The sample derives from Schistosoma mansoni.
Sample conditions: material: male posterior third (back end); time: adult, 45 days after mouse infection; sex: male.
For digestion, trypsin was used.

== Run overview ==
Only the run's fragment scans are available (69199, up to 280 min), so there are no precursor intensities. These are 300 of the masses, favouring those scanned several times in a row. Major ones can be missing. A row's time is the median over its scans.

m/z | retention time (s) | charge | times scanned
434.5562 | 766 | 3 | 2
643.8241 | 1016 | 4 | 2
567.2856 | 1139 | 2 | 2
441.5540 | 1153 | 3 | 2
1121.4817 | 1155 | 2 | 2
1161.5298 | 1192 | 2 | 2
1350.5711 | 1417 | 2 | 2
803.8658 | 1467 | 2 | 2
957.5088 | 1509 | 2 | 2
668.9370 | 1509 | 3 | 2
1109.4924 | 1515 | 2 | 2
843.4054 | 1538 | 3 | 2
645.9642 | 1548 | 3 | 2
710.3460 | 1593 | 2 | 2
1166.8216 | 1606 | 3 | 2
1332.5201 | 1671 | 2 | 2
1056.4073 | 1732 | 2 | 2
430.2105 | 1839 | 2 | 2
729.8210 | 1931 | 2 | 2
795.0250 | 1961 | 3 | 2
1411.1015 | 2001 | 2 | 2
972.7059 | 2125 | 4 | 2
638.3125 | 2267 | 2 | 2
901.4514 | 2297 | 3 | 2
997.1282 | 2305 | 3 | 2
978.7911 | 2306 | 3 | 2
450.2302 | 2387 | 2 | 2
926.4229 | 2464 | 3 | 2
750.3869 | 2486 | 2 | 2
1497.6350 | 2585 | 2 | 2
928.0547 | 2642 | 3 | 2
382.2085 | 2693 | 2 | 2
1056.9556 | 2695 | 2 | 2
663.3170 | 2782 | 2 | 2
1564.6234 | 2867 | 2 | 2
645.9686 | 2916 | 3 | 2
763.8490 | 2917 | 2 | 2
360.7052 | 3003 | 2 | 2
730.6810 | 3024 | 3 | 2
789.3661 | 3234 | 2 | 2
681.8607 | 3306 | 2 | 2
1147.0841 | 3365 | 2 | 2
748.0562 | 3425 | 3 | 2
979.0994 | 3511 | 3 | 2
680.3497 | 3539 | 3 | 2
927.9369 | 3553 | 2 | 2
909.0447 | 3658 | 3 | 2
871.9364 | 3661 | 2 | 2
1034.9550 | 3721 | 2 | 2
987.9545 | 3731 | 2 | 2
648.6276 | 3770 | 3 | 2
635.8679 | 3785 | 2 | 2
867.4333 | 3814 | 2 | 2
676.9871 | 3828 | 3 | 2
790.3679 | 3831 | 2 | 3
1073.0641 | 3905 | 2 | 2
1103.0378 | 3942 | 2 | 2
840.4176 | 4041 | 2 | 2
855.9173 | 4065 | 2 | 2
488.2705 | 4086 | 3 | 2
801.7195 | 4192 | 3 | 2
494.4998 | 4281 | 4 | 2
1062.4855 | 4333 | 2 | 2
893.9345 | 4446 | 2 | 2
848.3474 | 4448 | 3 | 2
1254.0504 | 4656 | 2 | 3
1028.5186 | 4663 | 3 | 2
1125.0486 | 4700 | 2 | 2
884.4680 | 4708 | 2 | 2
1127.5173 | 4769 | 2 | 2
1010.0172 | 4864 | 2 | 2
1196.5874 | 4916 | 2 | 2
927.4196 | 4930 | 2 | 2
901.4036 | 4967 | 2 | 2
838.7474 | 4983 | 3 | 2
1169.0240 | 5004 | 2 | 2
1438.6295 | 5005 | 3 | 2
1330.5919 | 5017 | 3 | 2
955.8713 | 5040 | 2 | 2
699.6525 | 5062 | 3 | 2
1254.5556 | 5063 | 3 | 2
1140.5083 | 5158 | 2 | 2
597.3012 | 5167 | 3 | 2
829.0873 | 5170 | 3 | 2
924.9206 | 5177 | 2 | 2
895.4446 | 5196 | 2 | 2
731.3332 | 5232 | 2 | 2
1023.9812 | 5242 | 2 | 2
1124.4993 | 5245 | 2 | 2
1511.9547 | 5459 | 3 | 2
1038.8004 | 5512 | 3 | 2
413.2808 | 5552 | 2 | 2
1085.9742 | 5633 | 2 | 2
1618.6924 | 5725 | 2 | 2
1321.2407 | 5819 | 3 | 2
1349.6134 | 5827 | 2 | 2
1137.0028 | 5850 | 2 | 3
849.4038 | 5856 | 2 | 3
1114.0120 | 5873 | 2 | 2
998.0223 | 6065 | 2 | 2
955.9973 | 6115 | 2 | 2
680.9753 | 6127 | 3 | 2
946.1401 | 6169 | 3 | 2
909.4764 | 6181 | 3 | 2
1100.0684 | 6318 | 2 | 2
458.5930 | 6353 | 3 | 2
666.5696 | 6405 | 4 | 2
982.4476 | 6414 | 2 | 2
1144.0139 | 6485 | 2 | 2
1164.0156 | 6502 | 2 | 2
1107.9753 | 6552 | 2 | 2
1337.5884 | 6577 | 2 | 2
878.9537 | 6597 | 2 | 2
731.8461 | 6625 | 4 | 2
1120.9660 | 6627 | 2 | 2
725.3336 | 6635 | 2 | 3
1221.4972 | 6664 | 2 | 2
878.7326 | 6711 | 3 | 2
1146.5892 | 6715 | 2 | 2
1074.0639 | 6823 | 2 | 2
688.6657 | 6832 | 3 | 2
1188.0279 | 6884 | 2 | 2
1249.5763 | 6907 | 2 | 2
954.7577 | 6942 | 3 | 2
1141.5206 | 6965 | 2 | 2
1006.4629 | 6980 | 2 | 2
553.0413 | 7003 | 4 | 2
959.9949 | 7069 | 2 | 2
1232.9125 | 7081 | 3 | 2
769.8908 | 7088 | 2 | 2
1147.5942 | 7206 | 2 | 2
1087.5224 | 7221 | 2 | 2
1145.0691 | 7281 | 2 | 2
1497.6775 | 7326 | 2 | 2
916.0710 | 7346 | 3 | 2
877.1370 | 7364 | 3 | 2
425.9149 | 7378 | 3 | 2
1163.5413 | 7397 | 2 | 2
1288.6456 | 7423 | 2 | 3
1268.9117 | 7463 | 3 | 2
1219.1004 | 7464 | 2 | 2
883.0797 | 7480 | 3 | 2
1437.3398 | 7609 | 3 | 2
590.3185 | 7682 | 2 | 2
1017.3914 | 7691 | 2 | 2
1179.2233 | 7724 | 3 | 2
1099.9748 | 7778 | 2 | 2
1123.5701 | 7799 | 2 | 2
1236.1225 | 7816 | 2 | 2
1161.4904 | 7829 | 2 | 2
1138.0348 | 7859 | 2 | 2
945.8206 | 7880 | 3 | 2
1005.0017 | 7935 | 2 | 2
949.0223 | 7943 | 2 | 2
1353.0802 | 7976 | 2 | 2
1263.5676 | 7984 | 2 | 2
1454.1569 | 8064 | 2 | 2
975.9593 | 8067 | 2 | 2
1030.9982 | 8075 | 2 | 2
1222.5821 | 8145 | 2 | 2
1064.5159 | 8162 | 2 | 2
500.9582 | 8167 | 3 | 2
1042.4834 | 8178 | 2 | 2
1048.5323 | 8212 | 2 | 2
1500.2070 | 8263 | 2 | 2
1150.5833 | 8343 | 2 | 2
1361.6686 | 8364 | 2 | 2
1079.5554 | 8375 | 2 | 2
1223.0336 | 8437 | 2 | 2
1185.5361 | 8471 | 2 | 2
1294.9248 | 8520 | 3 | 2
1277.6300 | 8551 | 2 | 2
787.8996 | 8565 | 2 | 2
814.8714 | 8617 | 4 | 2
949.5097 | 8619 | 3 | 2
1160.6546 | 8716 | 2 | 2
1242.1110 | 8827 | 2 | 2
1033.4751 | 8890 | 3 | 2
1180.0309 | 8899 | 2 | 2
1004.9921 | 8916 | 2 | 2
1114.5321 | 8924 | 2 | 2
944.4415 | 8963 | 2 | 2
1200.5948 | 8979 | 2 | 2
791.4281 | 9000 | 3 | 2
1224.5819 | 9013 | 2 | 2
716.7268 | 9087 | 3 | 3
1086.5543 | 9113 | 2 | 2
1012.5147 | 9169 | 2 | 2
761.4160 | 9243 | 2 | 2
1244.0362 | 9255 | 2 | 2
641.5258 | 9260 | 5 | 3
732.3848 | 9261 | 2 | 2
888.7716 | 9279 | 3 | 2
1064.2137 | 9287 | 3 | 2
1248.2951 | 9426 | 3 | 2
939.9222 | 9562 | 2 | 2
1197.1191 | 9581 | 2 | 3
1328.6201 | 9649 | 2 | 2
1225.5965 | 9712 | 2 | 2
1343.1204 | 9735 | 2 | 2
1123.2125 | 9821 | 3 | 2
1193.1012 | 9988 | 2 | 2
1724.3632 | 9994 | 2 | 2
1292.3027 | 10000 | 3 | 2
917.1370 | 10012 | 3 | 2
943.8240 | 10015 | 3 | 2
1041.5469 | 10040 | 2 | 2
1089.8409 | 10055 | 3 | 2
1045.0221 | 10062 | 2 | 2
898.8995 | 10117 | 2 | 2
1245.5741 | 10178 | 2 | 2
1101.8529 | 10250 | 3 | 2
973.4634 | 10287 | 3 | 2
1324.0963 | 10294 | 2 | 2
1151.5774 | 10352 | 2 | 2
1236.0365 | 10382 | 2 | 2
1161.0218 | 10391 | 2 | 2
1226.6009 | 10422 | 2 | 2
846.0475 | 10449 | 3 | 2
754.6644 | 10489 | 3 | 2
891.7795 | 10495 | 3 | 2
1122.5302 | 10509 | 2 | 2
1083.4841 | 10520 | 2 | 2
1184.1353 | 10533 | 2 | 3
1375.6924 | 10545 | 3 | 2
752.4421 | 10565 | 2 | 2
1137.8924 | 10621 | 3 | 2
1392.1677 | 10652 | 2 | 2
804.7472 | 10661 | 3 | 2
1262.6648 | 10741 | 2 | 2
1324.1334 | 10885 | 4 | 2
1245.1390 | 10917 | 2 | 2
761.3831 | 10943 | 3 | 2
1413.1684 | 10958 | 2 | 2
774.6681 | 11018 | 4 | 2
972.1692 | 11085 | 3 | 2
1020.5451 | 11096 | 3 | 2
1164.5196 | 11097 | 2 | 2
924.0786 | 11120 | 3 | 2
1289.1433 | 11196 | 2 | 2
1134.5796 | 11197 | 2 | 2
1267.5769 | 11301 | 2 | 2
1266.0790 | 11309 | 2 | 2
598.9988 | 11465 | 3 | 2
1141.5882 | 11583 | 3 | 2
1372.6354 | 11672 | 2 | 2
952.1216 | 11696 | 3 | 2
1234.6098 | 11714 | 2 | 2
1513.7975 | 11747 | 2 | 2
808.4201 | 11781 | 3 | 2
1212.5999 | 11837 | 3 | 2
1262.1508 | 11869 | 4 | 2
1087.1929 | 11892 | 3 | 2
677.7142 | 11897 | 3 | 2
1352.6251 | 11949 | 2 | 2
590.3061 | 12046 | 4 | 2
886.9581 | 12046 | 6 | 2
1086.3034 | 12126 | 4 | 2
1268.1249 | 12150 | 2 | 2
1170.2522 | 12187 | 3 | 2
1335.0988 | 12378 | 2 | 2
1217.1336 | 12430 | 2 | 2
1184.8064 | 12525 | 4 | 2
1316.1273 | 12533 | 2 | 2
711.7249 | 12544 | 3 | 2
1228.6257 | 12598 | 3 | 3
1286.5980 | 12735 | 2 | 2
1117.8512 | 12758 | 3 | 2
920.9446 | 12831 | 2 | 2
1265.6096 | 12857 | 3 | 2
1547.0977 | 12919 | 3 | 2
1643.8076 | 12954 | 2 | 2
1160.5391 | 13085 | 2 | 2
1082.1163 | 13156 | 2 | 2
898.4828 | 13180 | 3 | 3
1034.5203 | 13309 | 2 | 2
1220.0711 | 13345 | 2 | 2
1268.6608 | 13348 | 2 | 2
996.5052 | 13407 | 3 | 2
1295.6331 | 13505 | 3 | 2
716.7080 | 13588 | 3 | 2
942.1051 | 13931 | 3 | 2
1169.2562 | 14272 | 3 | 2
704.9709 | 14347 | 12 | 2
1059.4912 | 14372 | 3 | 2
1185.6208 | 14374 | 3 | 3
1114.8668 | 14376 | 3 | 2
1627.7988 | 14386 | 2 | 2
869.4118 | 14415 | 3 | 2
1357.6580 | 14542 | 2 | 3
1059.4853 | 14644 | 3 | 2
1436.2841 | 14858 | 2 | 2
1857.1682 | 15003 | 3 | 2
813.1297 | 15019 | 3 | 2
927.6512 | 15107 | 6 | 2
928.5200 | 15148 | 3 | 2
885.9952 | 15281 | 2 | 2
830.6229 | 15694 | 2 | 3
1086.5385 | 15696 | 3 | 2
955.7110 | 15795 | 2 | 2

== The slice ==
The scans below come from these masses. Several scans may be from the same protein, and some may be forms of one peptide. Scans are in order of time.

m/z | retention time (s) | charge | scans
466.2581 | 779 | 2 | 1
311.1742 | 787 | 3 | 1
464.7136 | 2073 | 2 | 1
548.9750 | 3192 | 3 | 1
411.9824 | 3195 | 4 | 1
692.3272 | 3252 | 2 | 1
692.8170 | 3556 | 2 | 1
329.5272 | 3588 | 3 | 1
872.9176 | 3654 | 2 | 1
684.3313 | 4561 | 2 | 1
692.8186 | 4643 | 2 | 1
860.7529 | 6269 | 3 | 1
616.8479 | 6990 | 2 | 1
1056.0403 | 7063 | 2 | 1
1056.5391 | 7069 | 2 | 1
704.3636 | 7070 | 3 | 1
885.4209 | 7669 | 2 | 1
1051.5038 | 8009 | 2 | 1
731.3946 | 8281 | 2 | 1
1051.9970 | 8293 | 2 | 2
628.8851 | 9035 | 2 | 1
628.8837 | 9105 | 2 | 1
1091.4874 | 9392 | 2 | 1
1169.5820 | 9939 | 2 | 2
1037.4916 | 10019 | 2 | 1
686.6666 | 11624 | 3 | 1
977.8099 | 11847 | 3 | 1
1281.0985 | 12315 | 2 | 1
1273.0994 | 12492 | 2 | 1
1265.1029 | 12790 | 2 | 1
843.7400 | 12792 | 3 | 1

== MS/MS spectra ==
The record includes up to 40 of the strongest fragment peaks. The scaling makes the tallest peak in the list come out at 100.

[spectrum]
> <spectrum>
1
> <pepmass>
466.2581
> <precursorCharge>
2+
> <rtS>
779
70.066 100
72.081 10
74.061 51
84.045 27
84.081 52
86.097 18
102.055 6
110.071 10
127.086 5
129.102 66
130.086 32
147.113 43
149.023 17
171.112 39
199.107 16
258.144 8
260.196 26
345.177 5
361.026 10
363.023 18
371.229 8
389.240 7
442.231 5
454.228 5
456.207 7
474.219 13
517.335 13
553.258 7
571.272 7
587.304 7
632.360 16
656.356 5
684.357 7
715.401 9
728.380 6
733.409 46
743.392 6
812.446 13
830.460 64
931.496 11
Peak labels:
P immonium 70.066
a1 74.061
E-H2O immonium 84.045
K-NH3 immonium 84.081
L/I immonium 86.097
E immonium 102.055
y1-H2O 129.102
y1-NH3 130.086
y1 147.113
a2 171.112
b2 199.107
int(KE) 258.144
y2 260.196
int(TDK) 345.177
y3-H2O 371.229
y3 389.240
int(PTDK) 442.231
int(TDKE) 474.219
y4 517.335
int(PTDKE) 571.272
y5 632.360
int(PTDKEL) 684.357
y6-H2O 715.401
y6 733.409
y7-H2O 812.446
y7 830.460
Peptide matches: {"TPTDKELK": "99%"}
Source protein: Myosin regulatory light chain, putative (G4LUD9)

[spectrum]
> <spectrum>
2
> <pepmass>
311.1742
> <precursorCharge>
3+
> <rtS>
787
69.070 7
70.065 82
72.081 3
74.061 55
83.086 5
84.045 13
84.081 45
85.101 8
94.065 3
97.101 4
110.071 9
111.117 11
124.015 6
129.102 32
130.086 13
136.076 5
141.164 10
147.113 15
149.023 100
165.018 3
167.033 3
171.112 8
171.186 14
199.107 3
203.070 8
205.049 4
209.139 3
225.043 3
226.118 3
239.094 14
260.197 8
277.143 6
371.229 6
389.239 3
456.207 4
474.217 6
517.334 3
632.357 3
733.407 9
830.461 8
Same neutral mass as scan 1, in a different charge state and at about the same time. Shared peaks include scan 1's b2, y1, y2, y3, y4, y5, y6 and y7.
Peak labels:
P immonium 70.065
y1²⁺ 74.061
E-H2O immonium 84.045
K-NH3 immonium 84.081
y1-H2O 129.102
y1-NH3 130.086
y1 147.113
a2 171.112
b2 199.107
y2 260.197
y3-H2O 371.229
y3 389.239
int(TDKE) 474.217
y4 517.334
y5 632.357
y6 733.407
y7 830.461
Peptide matches: {"TPTDKELK": "99%"}
Source protein: Myosin regulatory light chain, putative (G4LUD9)

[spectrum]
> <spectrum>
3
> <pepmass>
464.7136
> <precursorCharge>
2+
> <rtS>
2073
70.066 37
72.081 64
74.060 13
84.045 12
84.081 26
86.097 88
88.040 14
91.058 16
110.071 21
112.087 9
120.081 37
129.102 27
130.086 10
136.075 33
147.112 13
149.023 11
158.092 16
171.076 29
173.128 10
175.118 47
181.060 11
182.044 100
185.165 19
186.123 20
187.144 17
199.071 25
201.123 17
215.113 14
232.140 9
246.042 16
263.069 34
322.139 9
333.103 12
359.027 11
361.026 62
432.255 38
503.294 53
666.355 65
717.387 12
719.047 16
Peak labels:
L/I immonium 86.097
a1 88.040
R-NH3 immonium 112.087
Y immonium 136.075
y1-NH3 158.092
y1 175.118
b2-CH4SO 199.071
y2-NH3 215.113
y2 232.140
b2 263.069
int(YAS) 322.139
y4 432.255
y5 503.294
y6 666.355
Peptide matches: {"DM[+15.9949]YASLGR": "99%"}
Source protein: Myosin regulatory light chain, putative (G4LUD9)

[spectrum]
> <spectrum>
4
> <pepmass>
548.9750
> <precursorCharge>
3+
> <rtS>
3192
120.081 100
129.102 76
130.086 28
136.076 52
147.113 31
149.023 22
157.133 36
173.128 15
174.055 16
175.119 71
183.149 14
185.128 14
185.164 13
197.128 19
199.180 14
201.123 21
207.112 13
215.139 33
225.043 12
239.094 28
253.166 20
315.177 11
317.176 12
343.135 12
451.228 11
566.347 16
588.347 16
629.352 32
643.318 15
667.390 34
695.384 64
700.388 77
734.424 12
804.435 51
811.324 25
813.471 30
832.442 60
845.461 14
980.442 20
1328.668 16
Peak labels:
F immonium 120.081
int(LA-CO) 157.133
y1 175.119
int(LA) 185.128
b2-NH3 253.166
y5²⁺ 315.177
int(EHLA) 451.228
y5 629.352
a6 667.390
b6 695.384
y6 700.388
y7 813.471
b7 832.442
Peptide matches: {"LRPAQEHLAGFIHR": "90%"}
Source protein: Prohormone-4 (G4LZA8)

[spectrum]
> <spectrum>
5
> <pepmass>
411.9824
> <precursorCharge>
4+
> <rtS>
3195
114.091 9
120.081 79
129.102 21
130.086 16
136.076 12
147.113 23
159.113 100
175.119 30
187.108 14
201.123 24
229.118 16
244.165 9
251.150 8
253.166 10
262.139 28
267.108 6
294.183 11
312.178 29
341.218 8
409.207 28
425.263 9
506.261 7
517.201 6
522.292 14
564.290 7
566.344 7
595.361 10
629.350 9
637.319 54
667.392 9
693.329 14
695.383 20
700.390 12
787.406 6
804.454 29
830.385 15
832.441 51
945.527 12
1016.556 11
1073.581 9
Same neutral mass as scan 4, in a different charge state and at about the same time. The peaks in common include that scan's b6, b7, y1, y5 and y6.
Peak labels:
F immonium 120.081
y1 175.119
b2-NH3 253.166
y2 312.178
y3 425.263
b5 566.344
y5 629.350
a6 667.392
b6 695.383
y6 700.390
b7 832.441
b8 945.527
b9 1016.556
b10 1073.581
Peptide matches: {"LRPAQEHLAGFIHR": "99%"}
Source protein: Prohormone-4 (G4LZA8)

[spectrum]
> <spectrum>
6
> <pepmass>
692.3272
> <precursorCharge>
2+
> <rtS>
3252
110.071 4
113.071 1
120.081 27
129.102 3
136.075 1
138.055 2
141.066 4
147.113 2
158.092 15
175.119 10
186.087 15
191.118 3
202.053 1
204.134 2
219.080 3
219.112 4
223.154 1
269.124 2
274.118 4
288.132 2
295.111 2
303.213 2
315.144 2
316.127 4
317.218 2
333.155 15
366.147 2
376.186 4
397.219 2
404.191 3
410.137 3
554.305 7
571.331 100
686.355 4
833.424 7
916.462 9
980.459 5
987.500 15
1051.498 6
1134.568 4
Peak labels:
F immonium 120.081
a2 158.092
y1 175.119
b2 186.087
int(AF-CO) 191.118
int(AM[+15.9949]) 219.080
int(AF) 219.112
int(PGN) 269.124
int(M[+15.9949]F) 295.111
y2 303.213
b3-H2O 315.144
b3-NH3 316.127
b3 333.155
int(FAM[+15.9949]) 366.147
int(PGNK) 397.219
b4 404.191
int(M[+15.9949]FD) 410.137
y5-NH3 554.305
y5 571.331
y6 686.355
y7 833.424
y8-CH4SO 916.462
y8 980.459
y9-CH4SO 987.500
y9 1051.498
y10-CH4SO 1134.568
Peptide matches: {"NAFAM[+15.9949]FDPGNKR": "99%"}
Source protein: Myosin regulatory light chain, putative (G4LUD9)

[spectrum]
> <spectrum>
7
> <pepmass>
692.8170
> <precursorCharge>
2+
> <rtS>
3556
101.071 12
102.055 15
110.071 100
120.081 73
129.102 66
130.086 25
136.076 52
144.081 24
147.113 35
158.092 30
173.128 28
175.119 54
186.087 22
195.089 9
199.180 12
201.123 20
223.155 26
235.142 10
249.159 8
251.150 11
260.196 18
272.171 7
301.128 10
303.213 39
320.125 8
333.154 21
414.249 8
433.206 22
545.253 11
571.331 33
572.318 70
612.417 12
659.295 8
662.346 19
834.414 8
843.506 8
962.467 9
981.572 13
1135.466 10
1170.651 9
Relative to scan 6, the neutral mass is about 0.98 Da heavier. The peaks in common include that scan's b2, b3, y1 and y2. Shifted by that mass: that scan's y5 to 572.318, y7 to 834.414.
Peak labels:
F immonium 120.081
a2 158.092
y1 175.119
b2 186.087
y2 303.213
b3 333.154
y5 572.318
y7 834.414
Peptide matches: {"NAFAM[+15.9949]FDPGN[+0.9840]KR": "99%"}
Source protein: Myosin regulatory light chain, putative (G4LUD9)

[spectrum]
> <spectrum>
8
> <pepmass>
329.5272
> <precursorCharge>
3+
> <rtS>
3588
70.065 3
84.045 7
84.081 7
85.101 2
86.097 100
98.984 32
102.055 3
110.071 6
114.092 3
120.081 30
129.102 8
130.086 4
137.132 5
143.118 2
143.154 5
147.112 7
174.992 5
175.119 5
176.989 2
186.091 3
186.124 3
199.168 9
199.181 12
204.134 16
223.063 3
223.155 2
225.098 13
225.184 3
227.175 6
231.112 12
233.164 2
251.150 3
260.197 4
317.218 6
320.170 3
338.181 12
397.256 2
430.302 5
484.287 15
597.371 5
Peak labels:
E-H2O immonium 84.045
K-NH3 immonium 84.081
L/I immonium 86.097
a1 102.055
H immonium 110.071
F immonium 120.081
y1-H2O 129.102
y1-NH3 130.086
y1 147.112
int(LI-CO) 199.181
int(HI-CO) 223.155
int(SH) 225.098
int(LI) 227.175
int(HI) 251.150
y2 260.197
int(ISH-H2O) 320.170
int(ISH) 338.181
y3 397.256
y4 484.287
y5 597.371
Peptide matches: {"EFLISHIK": "90%"}
Source protein: Adenosine deaminase (A0A3Q0KEH2)

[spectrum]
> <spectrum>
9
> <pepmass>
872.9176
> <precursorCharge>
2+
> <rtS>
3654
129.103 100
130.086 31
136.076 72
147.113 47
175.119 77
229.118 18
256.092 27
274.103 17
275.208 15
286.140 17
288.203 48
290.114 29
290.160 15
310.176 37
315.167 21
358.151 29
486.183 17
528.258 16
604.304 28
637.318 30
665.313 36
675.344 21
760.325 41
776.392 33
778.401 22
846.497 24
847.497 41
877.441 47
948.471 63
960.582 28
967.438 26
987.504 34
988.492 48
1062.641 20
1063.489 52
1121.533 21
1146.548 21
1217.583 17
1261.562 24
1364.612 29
Peak labels:
y1-H2O 129.103
y1-NH3 130.086
Y immonium 136.076
y1 147.113
b3-H2O 290.160
y2 310.176
int(HGY) 358.151
b5 528.258
a6 637.318
b6 665.313
b7 778.401
y8 967.438
b9-H2O 988.492
y9-NH3 1063.489
b10 1121.533
y10 1217.583
b12 1364.612
Peptide matches: {"IGHGYHILDDENAYK": "99%"}
Source protein: Adenosine deaminase (A0A3Q0KEH2)

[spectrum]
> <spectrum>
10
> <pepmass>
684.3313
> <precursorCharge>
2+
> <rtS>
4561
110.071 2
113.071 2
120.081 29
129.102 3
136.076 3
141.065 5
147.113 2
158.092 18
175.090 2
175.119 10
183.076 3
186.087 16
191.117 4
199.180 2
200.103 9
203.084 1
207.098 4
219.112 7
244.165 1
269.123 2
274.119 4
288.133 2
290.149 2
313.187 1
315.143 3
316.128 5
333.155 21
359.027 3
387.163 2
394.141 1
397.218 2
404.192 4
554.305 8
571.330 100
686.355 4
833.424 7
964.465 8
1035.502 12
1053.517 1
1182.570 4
Relative to scan 6, this peptide measures about 15.99 Da lighter. Recurring here: that scan's b2, b3, b4, y1, y5, y6 and y7. Shifted by that mass: that scan's y8 to 964.465, y9 to 1035.502.
Peak labels:
F immonium 120.081
a2 158.092
int(AM-CO) 175.090
y1 175.119
b2 186.087
int(AF-CO) 191.117
int(AM) 203.084
int(AF) 219.112
int(PGN) 269.123
int(AFA) 290.149
b3-H2O 315.143
b3-NH3 316.128
b3 333.155
b4-NH3 387.163
int(MFD) 394.141
int(PGNK) 397.218
b4 404.192
y5-NH3 554.305
y5 571.330
y6 686.355
y7 833.424
y8 964.465
y9 1035.502
y10 1182.570
Peptide matches: {"NAFAMFDPGNKR": "99%"}
Source protein: Myosin regulatory light chain, putative (G4LUD9)

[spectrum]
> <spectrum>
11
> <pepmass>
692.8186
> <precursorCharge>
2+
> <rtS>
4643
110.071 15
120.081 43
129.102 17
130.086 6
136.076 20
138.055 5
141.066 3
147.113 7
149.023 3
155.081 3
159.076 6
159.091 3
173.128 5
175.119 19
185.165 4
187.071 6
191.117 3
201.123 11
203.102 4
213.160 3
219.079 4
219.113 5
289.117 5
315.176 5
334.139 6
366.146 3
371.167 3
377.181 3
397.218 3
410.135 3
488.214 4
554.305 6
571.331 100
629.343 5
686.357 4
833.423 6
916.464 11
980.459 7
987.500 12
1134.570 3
Relative to scan 6, the neutral mass is about 0.98 Da heavier. Shared peaks include that scan's y1, y5, y6, y7 and y8. Moved by the same mass: scan 6's b2 to 187.071, b3 to 334.139.
Peak labels:
F immonium 120.081
int(PG) 155.081
a2 159.076
y1 175.119
b2 187.071
int(AF-CO) 191.117
int(AM[+15.9949]) 219.079
int(AF) 219.113
b3 334.139
int(FAM[+15.9949]) 366.146
int(PGNK) 397.218
int(M[+15.9949]FD) 410.135
b5-CH4SO 488.214
y5-NH3 554.305
y5 571.331
y6 686.357
y7 833.423
y8-CH4SO 916.464
y8 980.459
y9-CH4SO 987.500
y10-CH4SO 1134.570
Peptide matches: {"N[+0.9840]AFAM[+15.9949]FDPGNKR": "98%"}
Source protein: Myosin regulatory light chain, putative (G4LUD9)

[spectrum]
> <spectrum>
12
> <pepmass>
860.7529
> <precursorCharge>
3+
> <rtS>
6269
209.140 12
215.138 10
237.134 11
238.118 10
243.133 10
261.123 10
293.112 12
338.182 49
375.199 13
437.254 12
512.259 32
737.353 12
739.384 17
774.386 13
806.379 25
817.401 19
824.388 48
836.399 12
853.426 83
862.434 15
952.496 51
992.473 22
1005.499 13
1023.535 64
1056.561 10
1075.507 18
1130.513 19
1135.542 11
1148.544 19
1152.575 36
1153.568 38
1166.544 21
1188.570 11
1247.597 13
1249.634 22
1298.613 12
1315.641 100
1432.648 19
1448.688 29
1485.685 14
Peak labels:
int(VH-CO) 209.140
int(VH) 237.134
int(YE) 293.112
b3 338.182
y3 375.199
b4 437.254
y4 512.259
b7 737.353
y6 739.384
b8-H2O 806.379
b8 824.388
y7-NH3 836.399
y7 853.426
y8 952.496
b10 992.473
y9 1023.535
y10-NH3 1135.542
b12-H2O 1148.544
y10 1152.575
y10 13C 1153.568
b12 1166.544
b13-H2O 1247.597
y11-NH3 1298.613
y11 1315.641
Peptide matches: {"TVHVGENSPASSVYEAVNNLHAER": "99%"}
Source protein: Adenosine deaminase (A0A3Q0KEH2)

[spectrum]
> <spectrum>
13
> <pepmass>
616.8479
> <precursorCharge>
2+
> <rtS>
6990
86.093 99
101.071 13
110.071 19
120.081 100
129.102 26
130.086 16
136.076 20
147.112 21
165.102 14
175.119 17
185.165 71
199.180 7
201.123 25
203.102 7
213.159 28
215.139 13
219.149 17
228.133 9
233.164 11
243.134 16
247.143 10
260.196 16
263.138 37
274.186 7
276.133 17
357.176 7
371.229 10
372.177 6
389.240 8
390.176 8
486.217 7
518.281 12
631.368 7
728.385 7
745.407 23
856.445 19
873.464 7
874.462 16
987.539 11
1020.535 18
Peak labels:
Q immonium 101.071
F immonium 120.081
y1-H2O 129.102
y1-NH3 130.086
y1 147.112
a2 185.165
b2 213.159
int(LE-CO) 215.139
int(NL) 228.133
int(LE) 243.134
y2 260.196
int(FQ) 276.133
int(NLE) 357.176
y3-H2O 371.229
int(LEE) 372.177
y3 389.240
int(FQN) 390.176
int(NLEE) 486.217
y4 518.281
y5 631.368
y6-NH3 728.385
y6 745.407
y7-NH3 856.445
y7 873.464
y8 1020.535
Peptide matches: {"VLFQNLEELK": "99%"}
Source protein: Adenosine deaminase (A0A3Q0KEH2)

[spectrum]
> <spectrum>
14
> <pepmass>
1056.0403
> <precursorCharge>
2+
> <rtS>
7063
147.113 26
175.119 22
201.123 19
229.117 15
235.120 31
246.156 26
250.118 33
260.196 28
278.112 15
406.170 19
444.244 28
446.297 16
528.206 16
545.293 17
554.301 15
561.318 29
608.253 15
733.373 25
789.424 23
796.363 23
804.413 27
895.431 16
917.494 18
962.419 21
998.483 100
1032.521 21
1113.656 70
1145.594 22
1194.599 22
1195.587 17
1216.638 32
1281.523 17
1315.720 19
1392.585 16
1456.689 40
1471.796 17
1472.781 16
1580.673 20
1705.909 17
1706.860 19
Peak labels:
y1 147.113
int(ID-CO) 201.123
int(ID) 229.117
int(PH) 235.120
a2 250.118
y2 260.196
b2 278.112
b3 406.170
y4 446.297
y5 561.318
y7 733.373
b7 796.363
y8 804.413
b8 895.431
y9 917.494
y10 1032.521
y11 1145.594
b11 1194.599
y12 1216.638
y13 1315.720
y15 1471.796
y17 1705.909
Peptide matches: {"NYQPHGVVAIDIAGDDSVLK": "99%"}
Source protein: Adenosine deaminase (A0A3Q0KEH2)

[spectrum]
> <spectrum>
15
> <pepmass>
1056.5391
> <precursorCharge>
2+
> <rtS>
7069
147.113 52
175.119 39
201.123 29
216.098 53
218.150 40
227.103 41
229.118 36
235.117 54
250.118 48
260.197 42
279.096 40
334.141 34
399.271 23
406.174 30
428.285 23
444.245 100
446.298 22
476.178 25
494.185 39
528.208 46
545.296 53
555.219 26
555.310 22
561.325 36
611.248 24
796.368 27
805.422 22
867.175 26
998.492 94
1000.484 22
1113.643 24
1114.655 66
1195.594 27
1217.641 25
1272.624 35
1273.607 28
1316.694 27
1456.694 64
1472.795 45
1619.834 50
Peak labels:
y1 147.113
a2 250.118
y2 260.197
b3 406.174
y4-H2O 428.285
y4 446.298
y5 561.325
b7 796.368
Peptide matches: {"NYQPHGVVAIDIAGDDSVLK picked at isotope +1": "80%"}
Source protein: Adenosine deaminase (A0A3Q0KEH2), if the peptide is right

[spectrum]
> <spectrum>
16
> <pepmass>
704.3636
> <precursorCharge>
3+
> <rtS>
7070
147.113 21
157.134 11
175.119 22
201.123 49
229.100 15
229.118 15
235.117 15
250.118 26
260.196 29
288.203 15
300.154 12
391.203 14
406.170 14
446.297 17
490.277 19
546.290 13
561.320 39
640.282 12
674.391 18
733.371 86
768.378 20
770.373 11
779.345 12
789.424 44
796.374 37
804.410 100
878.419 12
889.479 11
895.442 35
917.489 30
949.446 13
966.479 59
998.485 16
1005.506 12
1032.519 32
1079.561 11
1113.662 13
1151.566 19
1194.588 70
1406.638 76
Same neutral mass as scan 14, at another charge and at about the same time. Shared peaks include scan 14's y1, y2, y4, y5, y7, y8, y9 and y10.
Peak labels:
y1 147.113
int(ID-CO) 201.123
int(ID) 229.118
int(PH) 235.117
a2 250.118
y2 260.196
int(AID) 300.154
b3 406.170
y4 446.297
int(PHGVV) 490.277
y5 561.320
b5 640.282
y7 733.371
a7 768.378
b7-NH3 779.345
b7 796.374
y8 804.410
b8-NH3 878.419
b8 895.442
y9 917.489
b9-NH3 949.446
b9 966.479
y10 1032.519
b10 1079.561
b11 1194.588
Peptide matches: {"NYQPHGVVAIDIAGDDSVLK": "99%"}
Source protein: Adenosine deaminase (A0A3Q0KEH2)

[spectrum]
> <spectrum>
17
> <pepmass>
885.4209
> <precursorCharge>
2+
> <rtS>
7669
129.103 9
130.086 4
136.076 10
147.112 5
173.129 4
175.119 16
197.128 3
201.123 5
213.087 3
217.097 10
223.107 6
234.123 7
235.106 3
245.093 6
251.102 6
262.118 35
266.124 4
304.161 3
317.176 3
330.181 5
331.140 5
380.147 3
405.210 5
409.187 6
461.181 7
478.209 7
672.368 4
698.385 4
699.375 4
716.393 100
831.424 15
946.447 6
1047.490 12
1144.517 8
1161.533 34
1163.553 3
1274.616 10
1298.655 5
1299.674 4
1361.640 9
Peak labels:
int(SI-CO) 173.129
y1 175.119
int(SI) 201.123
int(DP) 213.087
int(FS-H2O) 217.097
a2 234.123
int(FS) 235.106
b2-NH3 245.093
b2 262.118
y2 304.161
y3 405.210
b3 409.187
b4-H2O 478.209
y6-H2O 698.385
y6-NH3 699.375
y6 716.393
y7 831.424
y8 946.447
y9 1047.490
y10-NH3 1144.517
y10 1161.533
y11 1274.616
y12 1361.640
Peptide matches: {"FNFSINTDDPTLTER": "99%"}
Source protein: Adenosine deaminase (A0A3Q0KEH2)

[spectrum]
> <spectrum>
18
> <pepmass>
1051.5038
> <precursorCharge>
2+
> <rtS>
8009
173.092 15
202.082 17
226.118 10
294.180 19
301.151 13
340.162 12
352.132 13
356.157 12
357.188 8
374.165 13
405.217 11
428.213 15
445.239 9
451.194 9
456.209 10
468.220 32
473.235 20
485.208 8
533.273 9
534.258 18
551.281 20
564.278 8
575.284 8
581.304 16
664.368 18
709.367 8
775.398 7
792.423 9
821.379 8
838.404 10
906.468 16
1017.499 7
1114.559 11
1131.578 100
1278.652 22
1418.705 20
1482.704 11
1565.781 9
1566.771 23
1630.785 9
Peak labels:
b2 173.092
int(SN) 202.082
int(PQ) 226.118
y2 294.180
int(SNV) 301.151
int(PQN) 340.162
int(FGM[+15.9949]) 352.132
b4-H2O 356.157
b4 374.165
y3-H2O 405.217
a5 445.239
b5-NH3 456.209
int(PQNQ) 468.220
b5 473.235
y4-H2O 533.273
y4-NH3 534.258
y4 551.281
int(PQNQI) 581.304
y5 664.368
y6-NH3 775.398
y6 792.423
y7 906.468
y8-NH3 1017.499
y9-NH3 1114.559
y9 1131.578
y10 1278.652
y12-CH4SO 1418.705
y12 1482.704
y13-CH4SO 1565.781
Peptide matches: {"ATSNVFGM[+15.9949]FPQNQIQEFK": "99%"}
Source protein: Myosin regulatory light chain, putative (G4LUD9)

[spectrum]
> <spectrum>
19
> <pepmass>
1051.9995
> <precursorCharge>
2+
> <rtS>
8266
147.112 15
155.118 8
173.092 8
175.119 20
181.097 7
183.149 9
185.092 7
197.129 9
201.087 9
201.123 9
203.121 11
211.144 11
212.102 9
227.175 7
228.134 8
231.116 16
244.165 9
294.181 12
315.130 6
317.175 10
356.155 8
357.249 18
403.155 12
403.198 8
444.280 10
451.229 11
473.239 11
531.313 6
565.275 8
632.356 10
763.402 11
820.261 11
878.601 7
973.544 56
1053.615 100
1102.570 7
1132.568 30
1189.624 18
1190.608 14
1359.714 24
Peak labels:
y1 147.112
b2 173.092
y2 294.181
b4-H2O 356.155
b5 473.239
y9 1132.568
Peptide matches: {"ATSNVFGM[+15.9949]FPQN[+0.9840]QIQEFK": "35%", "ATSNVFGM[+15.9949]FPQNQ[+0.9840]IQEFK": "15%", "ATSNVFGM[+15.9949]FPQ[+0.9840]NQIQEFK": "10%", "ATSNVFGM[+15.9949]FPQNQIQ[+0.9840]EFK": "10%"}
Source protein: Myosin regulatory light chain, putative (G4LUD9), if the peptide is right

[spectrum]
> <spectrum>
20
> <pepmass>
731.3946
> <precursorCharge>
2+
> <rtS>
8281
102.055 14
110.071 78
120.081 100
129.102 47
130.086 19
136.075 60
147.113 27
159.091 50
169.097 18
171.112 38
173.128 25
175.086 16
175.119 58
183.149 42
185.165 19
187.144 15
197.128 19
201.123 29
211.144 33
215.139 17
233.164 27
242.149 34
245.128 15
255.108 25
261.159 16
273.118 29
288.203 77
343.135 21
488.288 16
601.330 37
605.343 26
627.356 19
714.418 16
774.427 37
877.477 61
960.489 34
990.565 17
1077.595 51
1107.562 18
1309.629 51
Peak labels:
F immonium 120.081
b2 171.112
y1 175.119
b3 242.149
y6 627.356
y7 774.427
y9 960.489
y10 1107.562
Peptide matches: {"VAALFADFPAAVNR": "99%"}
Source protein: Origin recognition complex subunit 3 (A0A3Q0KNI7)

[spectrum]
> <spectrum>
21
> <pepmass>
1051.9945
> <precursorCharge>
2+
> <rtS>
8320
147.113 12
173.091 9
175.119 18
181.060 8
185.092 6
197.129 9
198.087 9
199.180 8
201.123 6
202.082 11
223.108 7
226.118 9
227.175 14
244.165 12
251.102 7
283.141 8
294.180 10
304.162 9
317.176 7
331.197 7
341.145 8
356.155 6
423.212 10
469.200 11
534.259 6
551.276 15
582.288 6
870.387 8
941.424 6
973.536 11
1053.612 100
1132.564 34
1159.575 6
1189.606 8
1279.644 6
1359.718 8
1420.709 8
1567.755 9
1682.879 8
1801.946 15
Compared with scan 18, this peptide measures about 0.98 Da heavier. Recurring here: that scan's b2, y2 and y4. Shifted by that mass: that scan's y9 to 1132.564, y10 to 1279.644.
Peak labels:
y1 147.113
b2 173.091
y2 294.180
int(PQN[+0.9840]) 341.145
b4-H2O 356.155
int(PQN[+0.9840]Q) 469.200
y4-NH3 534.259
y4 551.276
int(PQN[+0.9840]QI) 582.288
y9 1132.564
y10 1279.644
Peptide matches: {"ATSNVFGM[+15.9949]FPQN[+0.9840]QIQEFK": "55%", "ATSNVFGM[+15.9949]FPQ[+0.9840]NQIQEFK": "15%", "ATSNVFGM[+15.9949]FPQNQ[+0.9840]IQEFK": "15%"}
Source protein: Myosin regulatory light chain, putative (G4LUD9)

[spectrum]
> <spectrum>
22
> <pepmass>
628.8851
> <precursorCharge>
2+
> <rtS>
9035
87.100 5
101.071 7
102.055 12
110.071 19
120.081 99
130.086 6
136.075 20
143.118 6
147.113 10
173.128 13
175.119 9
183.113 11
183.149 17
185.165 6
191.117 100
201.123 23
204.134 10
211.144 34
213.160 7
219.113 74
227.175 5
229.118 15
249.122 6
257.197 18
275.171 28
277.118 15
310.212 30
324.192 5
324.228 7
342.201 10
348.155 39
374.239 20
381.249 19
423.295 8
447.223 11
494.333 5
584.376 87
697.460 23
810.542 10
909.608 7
Peak labels:
E immonium 102.055
F immonium 120.081
y1-NH3 130.086
y1 147.113
int(IP-CO) 183.149
int(VI-CO) 185.165
a2 191.117
int(EV-CO) 201.123
y2 204.134
int(IP) 211.144
int(VI) 213.160
b2 219.113
int(II) 227.175
int(EV) 229.118
int(FE-CO) 249.122
y3 275.171
int(FE) 277.118
int(PLV) 310.212
int(EVI-H2O) 324.192
int(IIP) 324.228
int(EVI) 342.201
b3 348.155
y4 374.239
int(PLVA) 381.249
int(VIIP) 423.295
b4 447.223
y6 584.376
y7 697.460
y8 810.542
y9 909.608
Peptide matches: {"AFEVIIPLVAGK": "99%"}
Source protein: Adenosine deaminase (A0A3Q0KEH2)

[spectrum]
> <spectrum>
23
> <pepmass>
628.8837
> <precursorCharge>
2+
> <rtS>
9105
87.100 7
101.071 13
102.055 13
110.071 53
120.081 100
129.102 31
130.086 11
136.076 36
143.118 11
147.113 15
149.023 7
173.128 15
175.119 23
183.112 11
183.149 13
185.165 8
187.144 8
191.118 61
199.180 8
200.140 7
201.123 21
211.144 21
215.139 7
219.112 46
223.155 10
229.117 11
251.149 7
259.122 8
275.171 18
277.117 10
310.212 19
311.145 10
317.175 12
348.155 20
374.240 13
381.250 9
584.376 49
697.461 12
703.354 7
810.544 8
The same precursor as scan 22. Shared peaks include scan 22's b2, b3, y1, y3, y4, y6, y7 and y8.
Peak labels:
E immonium 102.055
F immonium 120.081
y1-H2O 129.102
y1-NH3 130.086
y1 147.113
int(IP-CO) 183.149
a2 191.118
int(EV-CO) 201.123
int(IP) 211.144
b2 219.112
int(EV) 229.117
y3 275.171
int(FE) 277.117
int(PLV) 310.212
b3 348.155
y4 374.240
int(PLVA) 381.250
y6 584.376
y7 697.461
y8 810.544
Peptide matches: {"AFEVIIPLVAGK": "99%"}
Source protein: Adenosine deaminase (A0A3Q0KEH2)

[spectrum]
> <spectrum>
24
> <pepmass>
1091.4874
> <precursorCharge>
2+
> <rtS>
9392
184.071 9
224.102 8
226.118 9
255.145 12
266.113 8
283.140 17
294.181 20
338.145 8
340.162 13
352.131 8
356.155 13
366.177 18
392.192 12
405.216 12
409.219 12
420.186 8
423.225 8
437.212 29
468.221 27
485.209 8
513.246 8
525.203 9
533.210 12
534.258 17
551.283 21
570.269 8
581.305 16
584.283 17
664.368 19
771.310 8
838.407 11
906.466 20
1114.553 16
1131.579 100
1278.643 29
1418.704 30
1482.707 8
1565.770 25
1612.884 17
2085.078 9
Relative to scan 18, the neutral mass is about 79.97 Da heavier. Recurring here: scan 18's y2, y4, y5, y7, y9, y10 and y12.
Peak labels:
int(PQ) 226.118
y2 294.181
int(PQN) 340.162
int(FGM[+15.9949]) 352.131
b4-H3PO4 356.155
y3-H2O 405.216
y3 423.225
int(PQNQ) 468.221
y4-NH3 534.258
y4 551.283
int(PQNQI) 581.305
y5 664.368
y7 906.466
y9-NH3 1114.553
y9 1131.579
y10 1278.643
y12-CH4SO 1418.704
y12 1482.707
y13-CH4SO 1565.770
Peptide matches: {"ATS[+79.9663]NVFGM[+15.9949]FPQNQIQEFK": "70%", "AT[+79.9663]SNVFGM[+15.9949]FPQNQIQEFK": "20%"}
Source protein: Myosin regulatory light chain, putative (G4LUD9)

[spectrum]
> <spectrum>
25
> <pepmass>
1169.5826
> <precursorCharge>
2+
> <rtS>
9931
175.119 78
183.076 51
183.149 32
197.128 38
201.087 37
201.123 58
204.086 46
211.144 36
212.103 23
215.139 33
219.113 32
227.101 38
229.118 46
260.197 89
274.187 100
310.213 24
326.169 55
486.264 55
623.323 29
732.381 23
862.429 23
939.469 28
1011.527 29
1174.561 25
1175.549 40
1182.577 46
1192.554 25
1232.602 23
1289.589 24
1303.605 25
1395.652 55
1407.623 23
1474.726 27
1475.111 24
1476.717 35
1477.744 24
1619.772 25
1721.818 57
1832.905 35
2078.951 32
Peak labels:
b2-H2O 183.076
b2 201.087
y2 260.197
y4-H2O 486.264
y6 732.381
b11 1289.589
b15 1721.818
b18 2078.951
Peptide matches: {"EAFSLIDQNRDGFIDIEDLK": "90%"}
Source protein: Myosin regulatory light chain, putative (G4LUD9)

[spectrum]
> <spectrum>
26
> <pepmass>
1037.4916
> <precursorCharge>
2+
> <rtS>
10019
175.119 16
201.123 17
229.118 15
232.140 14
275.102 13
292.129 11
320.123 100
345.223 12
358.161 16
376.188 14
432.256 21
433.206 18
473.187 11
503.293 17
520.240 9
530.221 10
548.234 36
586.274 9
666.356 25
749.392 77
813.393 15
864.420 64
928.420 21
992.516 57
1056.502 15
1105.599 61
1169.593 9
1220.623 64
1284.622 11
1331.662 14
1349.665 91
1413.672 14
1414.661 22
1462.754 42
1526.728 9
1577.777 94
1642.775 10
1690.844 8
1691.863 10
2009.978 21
Against scan 3, the neutral mass is about 1145.56 Da heavier. Recurring here: scan 3's y1, y2, y4, y5 and y6.
Peak labels:
y1 175.119
y2 232.140
a3 292.129
b3 320.123
y3 345.223
int(DIE) 358.161
int(FID) 376.188
y4 432.256
b4 433.206
int(DIED) 473.187
y5 503.293
y9-NH3²⁺ 520.240
b5-H2O 530.221
b5 548.234
y6 666.356
y7-CH4SO 749.392
y7 813.393
y8-CH4SO 864.420
y8 928.420
y9-CH4SO 992.516
y9 1056.502
y10-CH4SO 1105.599
y10 1169.593
y11-CH4SO 1220.623
y11 1284.622
y12-CH4SO 1349.665
y12 1413.672
y13-CH4SO 1462.754
y14-CH4SO 1577.777
Peptide matches: {"DGFIDIEDLKDM[+15.9949]YASLGR": "99%"}
Source protein: Myosin regulatory light chain, putative (G4LUD9)

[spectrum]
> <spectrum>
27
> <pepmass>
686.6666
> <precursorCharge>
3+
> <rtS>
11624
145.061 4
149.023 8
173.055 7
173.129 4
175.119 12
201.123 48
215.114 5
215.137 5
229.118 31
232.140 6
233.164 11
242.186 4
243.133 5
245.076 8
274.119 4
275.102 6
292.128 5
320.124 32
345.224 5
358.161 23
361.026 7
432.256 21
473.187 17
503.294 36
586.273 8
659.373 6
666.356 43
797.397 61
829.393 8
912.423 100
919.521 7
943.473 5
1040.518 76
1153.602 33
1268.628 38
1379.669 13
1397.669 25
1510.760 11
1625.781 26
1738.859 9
Relative to scan 26, this peptide measures about 15.99 Da lighter. The peaks in common include that scan's b3, y1, y2, y3, y4, y5 and y6. Moved by the same mass: scan 26's y7 to 797.397, y8 to 912.423, y9 to 1040.518, y10 to 1153.602, y11 to 1268.628.
Peak labels:
a2 145.061
b2 173.055
int(SL-CO) 173.129
y1 175.119
int(SL) 201.123
y2-NH3 215.114
int(IE-CO) 215.137
int(ID) 229.118
y2 232.140
int(LK) 242.186
int(IE) 243.133
int(ED) 245.076
a3 292.128
b3 320.124
y3 345.224
int(DIE) 358.161
y4 432.256
int(DIED) 473.187
y5 503.294
y6 666.356
y7 797.397
y8 912.423
y16²⁺ 943.473
y9 1040.518
y10 1153.602
y11 1268.628
y12-H2O 1379.669
y12 1397.669
y13 1510.760
y14 1625.781
y15 1738.859
Peptide matches: {"DGFIDIEDLKDMYASLGR": "99%"}
Source protein: Myosin regulatory light chain, putative (G4LUD9)

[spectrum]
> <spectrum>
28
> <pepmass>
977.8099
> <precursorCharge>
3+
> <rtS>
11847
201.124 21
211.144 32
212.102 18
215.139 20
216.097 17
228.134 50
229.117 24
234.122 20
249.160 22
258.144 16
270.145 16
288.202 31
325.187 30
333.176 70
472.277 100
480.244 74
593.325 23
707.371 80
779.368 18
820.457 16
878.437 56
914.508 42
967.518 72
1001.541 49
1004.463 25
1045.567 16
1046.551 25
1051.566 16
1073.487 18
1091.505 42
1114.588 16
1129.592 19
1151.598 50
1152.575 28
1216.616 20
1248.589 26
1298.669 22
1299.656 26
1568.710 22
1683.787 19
Peak labels:
a2 215.139
y2-H2O 258.144
int(PLN) 325.187
y3 333.176
y4 480.244
y5 593.325
y6 707.371
y7 820.457
y8 967.518
b8 1004.463
b9-H2O 1073.487
b9 1091.505
y11-CH4SO 1298.669
Peptide matches: {"ELKEM[+15.9949]LDESPGPLNFTM[+15.9949]FINLFGEK": "90%"}
Source protein: Myosin regulatory light chain, putative (G4LUD9)

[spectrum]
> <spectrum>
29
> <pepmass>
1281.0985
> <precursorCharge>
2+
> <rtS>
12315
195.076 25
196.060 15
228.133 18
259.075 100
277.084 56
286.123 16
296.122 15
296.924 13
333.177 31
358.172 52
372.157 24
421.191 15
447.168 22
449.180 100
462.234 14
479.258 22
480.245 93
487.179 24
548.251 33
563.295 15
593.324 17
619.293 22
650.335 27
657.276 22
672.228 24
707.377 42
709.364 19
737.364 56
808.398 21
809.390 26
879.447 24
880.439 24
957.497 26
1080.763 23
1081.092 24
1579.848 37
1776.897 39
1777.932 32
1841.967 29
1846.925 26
Compared with scan 28, the neutral mass is about 370.23 Da lighter. The peaks in common include that scan's y3, y4, y5 and y6.
Peak labels:
b2-H2O 259.075
b2 277.084
y3 333.177
b3-H2O 372.157
y4-H2O 462.234
int(PGPLN) 479.258
y4 480.245
b4-H2O 487.179
y5 593.324
b6-CH4SO 657.276
y6 707.377
Peptide matches: {"EM[+15.9949]LDESPGPLNFTM[+15.9949]FINLFGEK": "60%"}
Source protein: Myosin regulatory light chain, putative (G4LUD9), if the peptide is right

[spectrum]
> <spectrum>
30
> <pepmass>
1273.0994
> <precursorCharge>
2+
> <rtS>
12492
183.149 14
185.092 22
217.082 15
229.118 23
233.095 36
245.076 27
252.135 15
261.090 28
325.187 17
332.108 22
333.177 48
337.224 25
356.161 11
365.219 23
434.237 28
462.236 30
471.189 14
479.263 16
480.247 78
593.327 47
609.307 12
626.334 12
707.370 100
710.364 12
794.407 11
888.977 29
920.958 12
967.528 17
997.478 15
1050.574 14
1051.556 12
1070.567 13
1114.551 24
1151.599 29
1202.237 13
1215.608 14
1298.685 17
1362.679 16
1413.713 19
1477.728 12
Relative to scan 28, this peptide measures about 386.22 Da lighter. The peaks in common include scan 28's y3, y4, y5, y6 and y8.
Peak labels:
int(SP) 185.092
int(ES) 217.082
int(LD) 229.118
a2 233.095
int(DE) 245.076
int(PGP) 252.135
b2 261.090
int(PLN) 325.187
int(DES) 332.108
y3 333.177
b3-H2O 356.161
int(PGPL) 365.219
y4-H2O 462.236
b4-H2O 471.189
int(PGPLN) 479.263
y4 480.247
y5 593.327
y6 707.370
y16²⁺ 920.958
y8 967.528
y9 1114.551
y10 1215.608
y11-CH4SO 1298.685
y11 1362.679
Peptide matches: {"EMLDESPGPLNFTM[+15.9949]FINLFGEK": "90%"}
Source protein: Myosin regulatory light chain, putative (G4LUD9)

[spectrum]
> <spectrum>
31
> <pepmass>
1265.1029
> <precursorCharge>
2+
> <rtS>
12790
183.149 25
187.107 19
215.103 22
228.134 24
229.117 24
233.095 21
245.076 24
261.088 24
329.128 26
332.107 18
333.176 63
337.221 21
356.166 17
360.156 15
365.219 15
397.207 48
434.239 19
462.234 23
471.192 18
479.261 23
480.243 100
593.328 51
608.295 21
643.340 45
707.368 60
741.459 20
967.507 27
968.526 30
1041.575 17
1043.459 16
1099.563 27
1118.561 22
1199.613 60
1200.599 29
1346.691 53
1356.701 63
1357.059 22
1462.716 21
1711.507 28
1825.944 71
Relative to scan 30, the neutral mass is about 15.99 Da lighter. Recurring here: scan 30's b2, y3, y4, y5, y6 and y8. Moved by the same mass: scan 30's y10 to 1199.613, y11 to 1346.691.
Peak labels:
int(LN) 228.134
int(LD) 229.117
a2 233.095
int(DE) 245.076
b2 261.088
int(DES) 332.107
y3 333.176
b3-H2O 356.166
int(MLD) 360.156
int(PGPL) 365.219
y4-H2O 462.234
b4-H2O 471.192
int(PGPLN) 479.261
y4 480.243
y5 593.328
y6 707.368
y8 967.507
y10 1199.613
y21²⁺ 1200.599
y11 1346.691
Peptide matches: {"EMLDESPGPLNFTMFINLFGEK": "90%"}
Source protein: Myosin regulatory light chain, putative (G4LUD9)

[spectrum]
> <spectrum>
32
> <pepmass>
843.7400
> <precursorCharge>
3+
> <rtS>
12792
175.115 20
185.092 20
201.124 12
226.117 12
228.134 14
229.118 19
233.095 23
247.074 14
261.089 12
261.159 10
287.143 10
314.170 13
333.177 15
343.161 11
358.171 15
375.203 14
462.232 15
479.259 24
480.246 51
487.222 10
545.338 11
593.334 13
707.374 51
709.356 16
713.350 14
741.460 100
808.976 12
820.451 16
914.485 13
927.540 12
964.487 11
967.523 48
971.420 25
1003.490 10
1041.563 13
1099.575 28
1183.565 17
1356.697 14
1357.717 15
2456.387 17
Same neutral mass as scan 31, in a different charge state and at about the same time. Shared peaks include scan 31's b2, y3, y4, y5, y6 and y8.
Peak labels:
a2 233.095
b2 261.089
y3 333.177
int(LNF) 375.203
y4-H2O 462.232
int(PGPLN) 479.259
y4 480.246
y5 593.334
y6 707.374
y7 820.451
y8 967.523
Peptide matches: {"EMLDESPGPLNFTMFINLFGEK": "90%"}
Source protein: Myosin regulatory light chain, putative (G4LUD9)

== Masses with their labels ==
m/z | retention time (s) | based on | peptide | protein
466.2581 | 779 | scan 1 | TPTDKELK | Myosin regulatory light chain, putative (G4LUD9)
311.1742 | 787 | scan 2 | TPTDKELK | Myosin regulatory light chain, putative (G4LUD9)
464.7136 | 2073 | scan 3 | DM[+15.9949]YASLGR | Myosin regulatory light chain, putative (G4LUD9)
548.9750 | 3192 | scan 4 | LRPAQEHLAGFIHR | Prohormone-4 (G4LZA8)
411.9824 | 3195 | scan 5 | LRPAQEHLAGFIHR | Prohormone-4 (G4LZA8)
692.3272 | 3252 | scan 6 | NAFAM[+15.9949]FDPGNKR | Myosin regulatory light chain, putative (G4LUD9)
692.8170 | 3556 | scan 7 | NAFAM[+15.9949]FDPGN[+0.9840]KR | Myosin regulatory light chain, putative (G4LUD9)
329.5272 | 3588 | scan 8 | EFLISHIK | Adenosine deaminase (A0A3Q0KEH2)
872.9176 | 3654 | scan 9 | IGHGYHILDDENAYK | Adenosine deaminase (A0A3Q0KEH2)
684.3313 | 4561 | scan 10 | NAFAMFDPGNKR | Myosin regulatory light chain, putative (G4LUD9)
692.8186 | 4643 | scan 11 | N[+0.9840]AFAM[+15.9949]FDPGNKR | Myosin regulatory light chain, putative (G4LUD9)
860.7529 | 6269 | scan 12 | TVHVGENSPASSVYEAVNNLHAER | Adenosine deaminase (A0A3Q0KEH2)
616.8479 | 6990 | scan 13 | VLFQNLEELK | Adenosine deaminase (A0A3Q0KEH2)
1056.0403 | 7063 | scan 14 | NYQPHGVVAIDIAGDDSVLK | Adenosine deaminase (A0A3Q0KEH2)
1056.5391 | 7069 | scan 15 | NYQPHGVVAIDIAGDDSVLK picked at isotope +1 (uncertain) | Adenosine deaminase (A0A3Q0KEH2), if the peptide is right
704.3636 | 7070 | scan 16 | NYQPHGVVAIDIAGDDSVLK | Adenosine deaminase (A0A3Q0KEH2)
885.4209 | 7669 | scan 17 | FNFSINTDDPTLTER | Adenosine deaminase (A0A3Q0KEH2)
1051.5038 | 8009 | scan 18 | ATSNVFGM[+15.9949]FPQNQIQEFK | Myosin regulatory light chain, putative (G4LUD9)
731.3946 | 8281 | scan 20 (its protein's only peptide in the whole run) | VAALFADFPAAVNR | Origin recognition complex subunit 3 (A0A3Q0KNI7) (rests on one peptide)
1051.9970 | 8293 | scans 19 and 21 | ATSNVFGM[+15.9949]FPQN[+0.9840]QIQEFK (site uncertain) | Myosin regulatory light chain, putative (G4LUD9)
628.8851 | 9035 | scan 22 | AFEVIIPLVAGK | Adenosine deaminase (A0A3Q0KEH2)
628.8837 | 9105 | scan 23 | AFEVIIPLVAGK | Adenosine deaminase (A0A3Q0KEH2)
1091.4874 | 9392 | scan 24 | ATS[+79.9663]NVFGM[+15.9949]FPQNQIQEFK (site uncertain) | Myosin regulatory light chain, putative (G4LUD9)
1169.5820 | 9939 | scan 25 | EAFSLIDQNRDGFIDIEDLK | Myosin regulatory light chain, putative (G4LUD9)
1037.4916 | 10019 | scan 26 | DGFIDIEDLKDM[+15.9949]YASLGR | Myosin regulatory light chain, putative (G4LUD9)
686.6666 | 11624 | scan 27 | DGFIDIEDLKDMYASLGR | Myosin regulatory light chain, putative (G4LUD9)
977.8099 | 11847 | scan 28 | ELKEM[+15.9949]LDESPGPLNFTM[+15.9949]FINLFGEK | Myosin regulatory light chain, putative (G4LUD9)
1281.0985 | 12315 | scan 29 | EM[+15.9949]LDESPGPLNFTM[+15.9949]FINLFGEK (uncertain) | Myosin regulatory light chain, putative (G4LUD9), if the peptide is right
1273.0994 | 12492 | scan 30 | EMLDESPGPLNFTM[+15.9949]FINLFGEK | Myosin regulatory light chain, putative (G4LUD9)
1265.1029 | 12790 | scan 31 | EMLDESPGPLNFTMFINLFGEK | Myosin regulatory light chain, putative (G4LUD9)
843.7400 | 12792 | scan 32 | EMLDESPGPLNFTMFINLFGEK | Myosin regulatory light chain, putative (G4LUD9)

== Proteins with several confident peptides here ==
- Scans 1, 2, 3, 6, 7, 10, 11, 18, 21, 24, 25, 26, 27, 28, 30, 31 and 32: 8 peptides of Myosin regulatory light chain, putative (G4LUD9). These scans cover residues 49-124 and 136-147 of its 200 residues. Scans 19 and 29 may belong here too.
- Scans 8, 9, 12, 13, 14, 16, 17, 22 and 23: 7 peptides of Adenosine deaminase (A0A3Q0KEH2). These scans cover residues 36-45, 62-73, 158-177, 200-238, 278-292 and 331-338 of its 348 residues. Scan 15 may belong here too.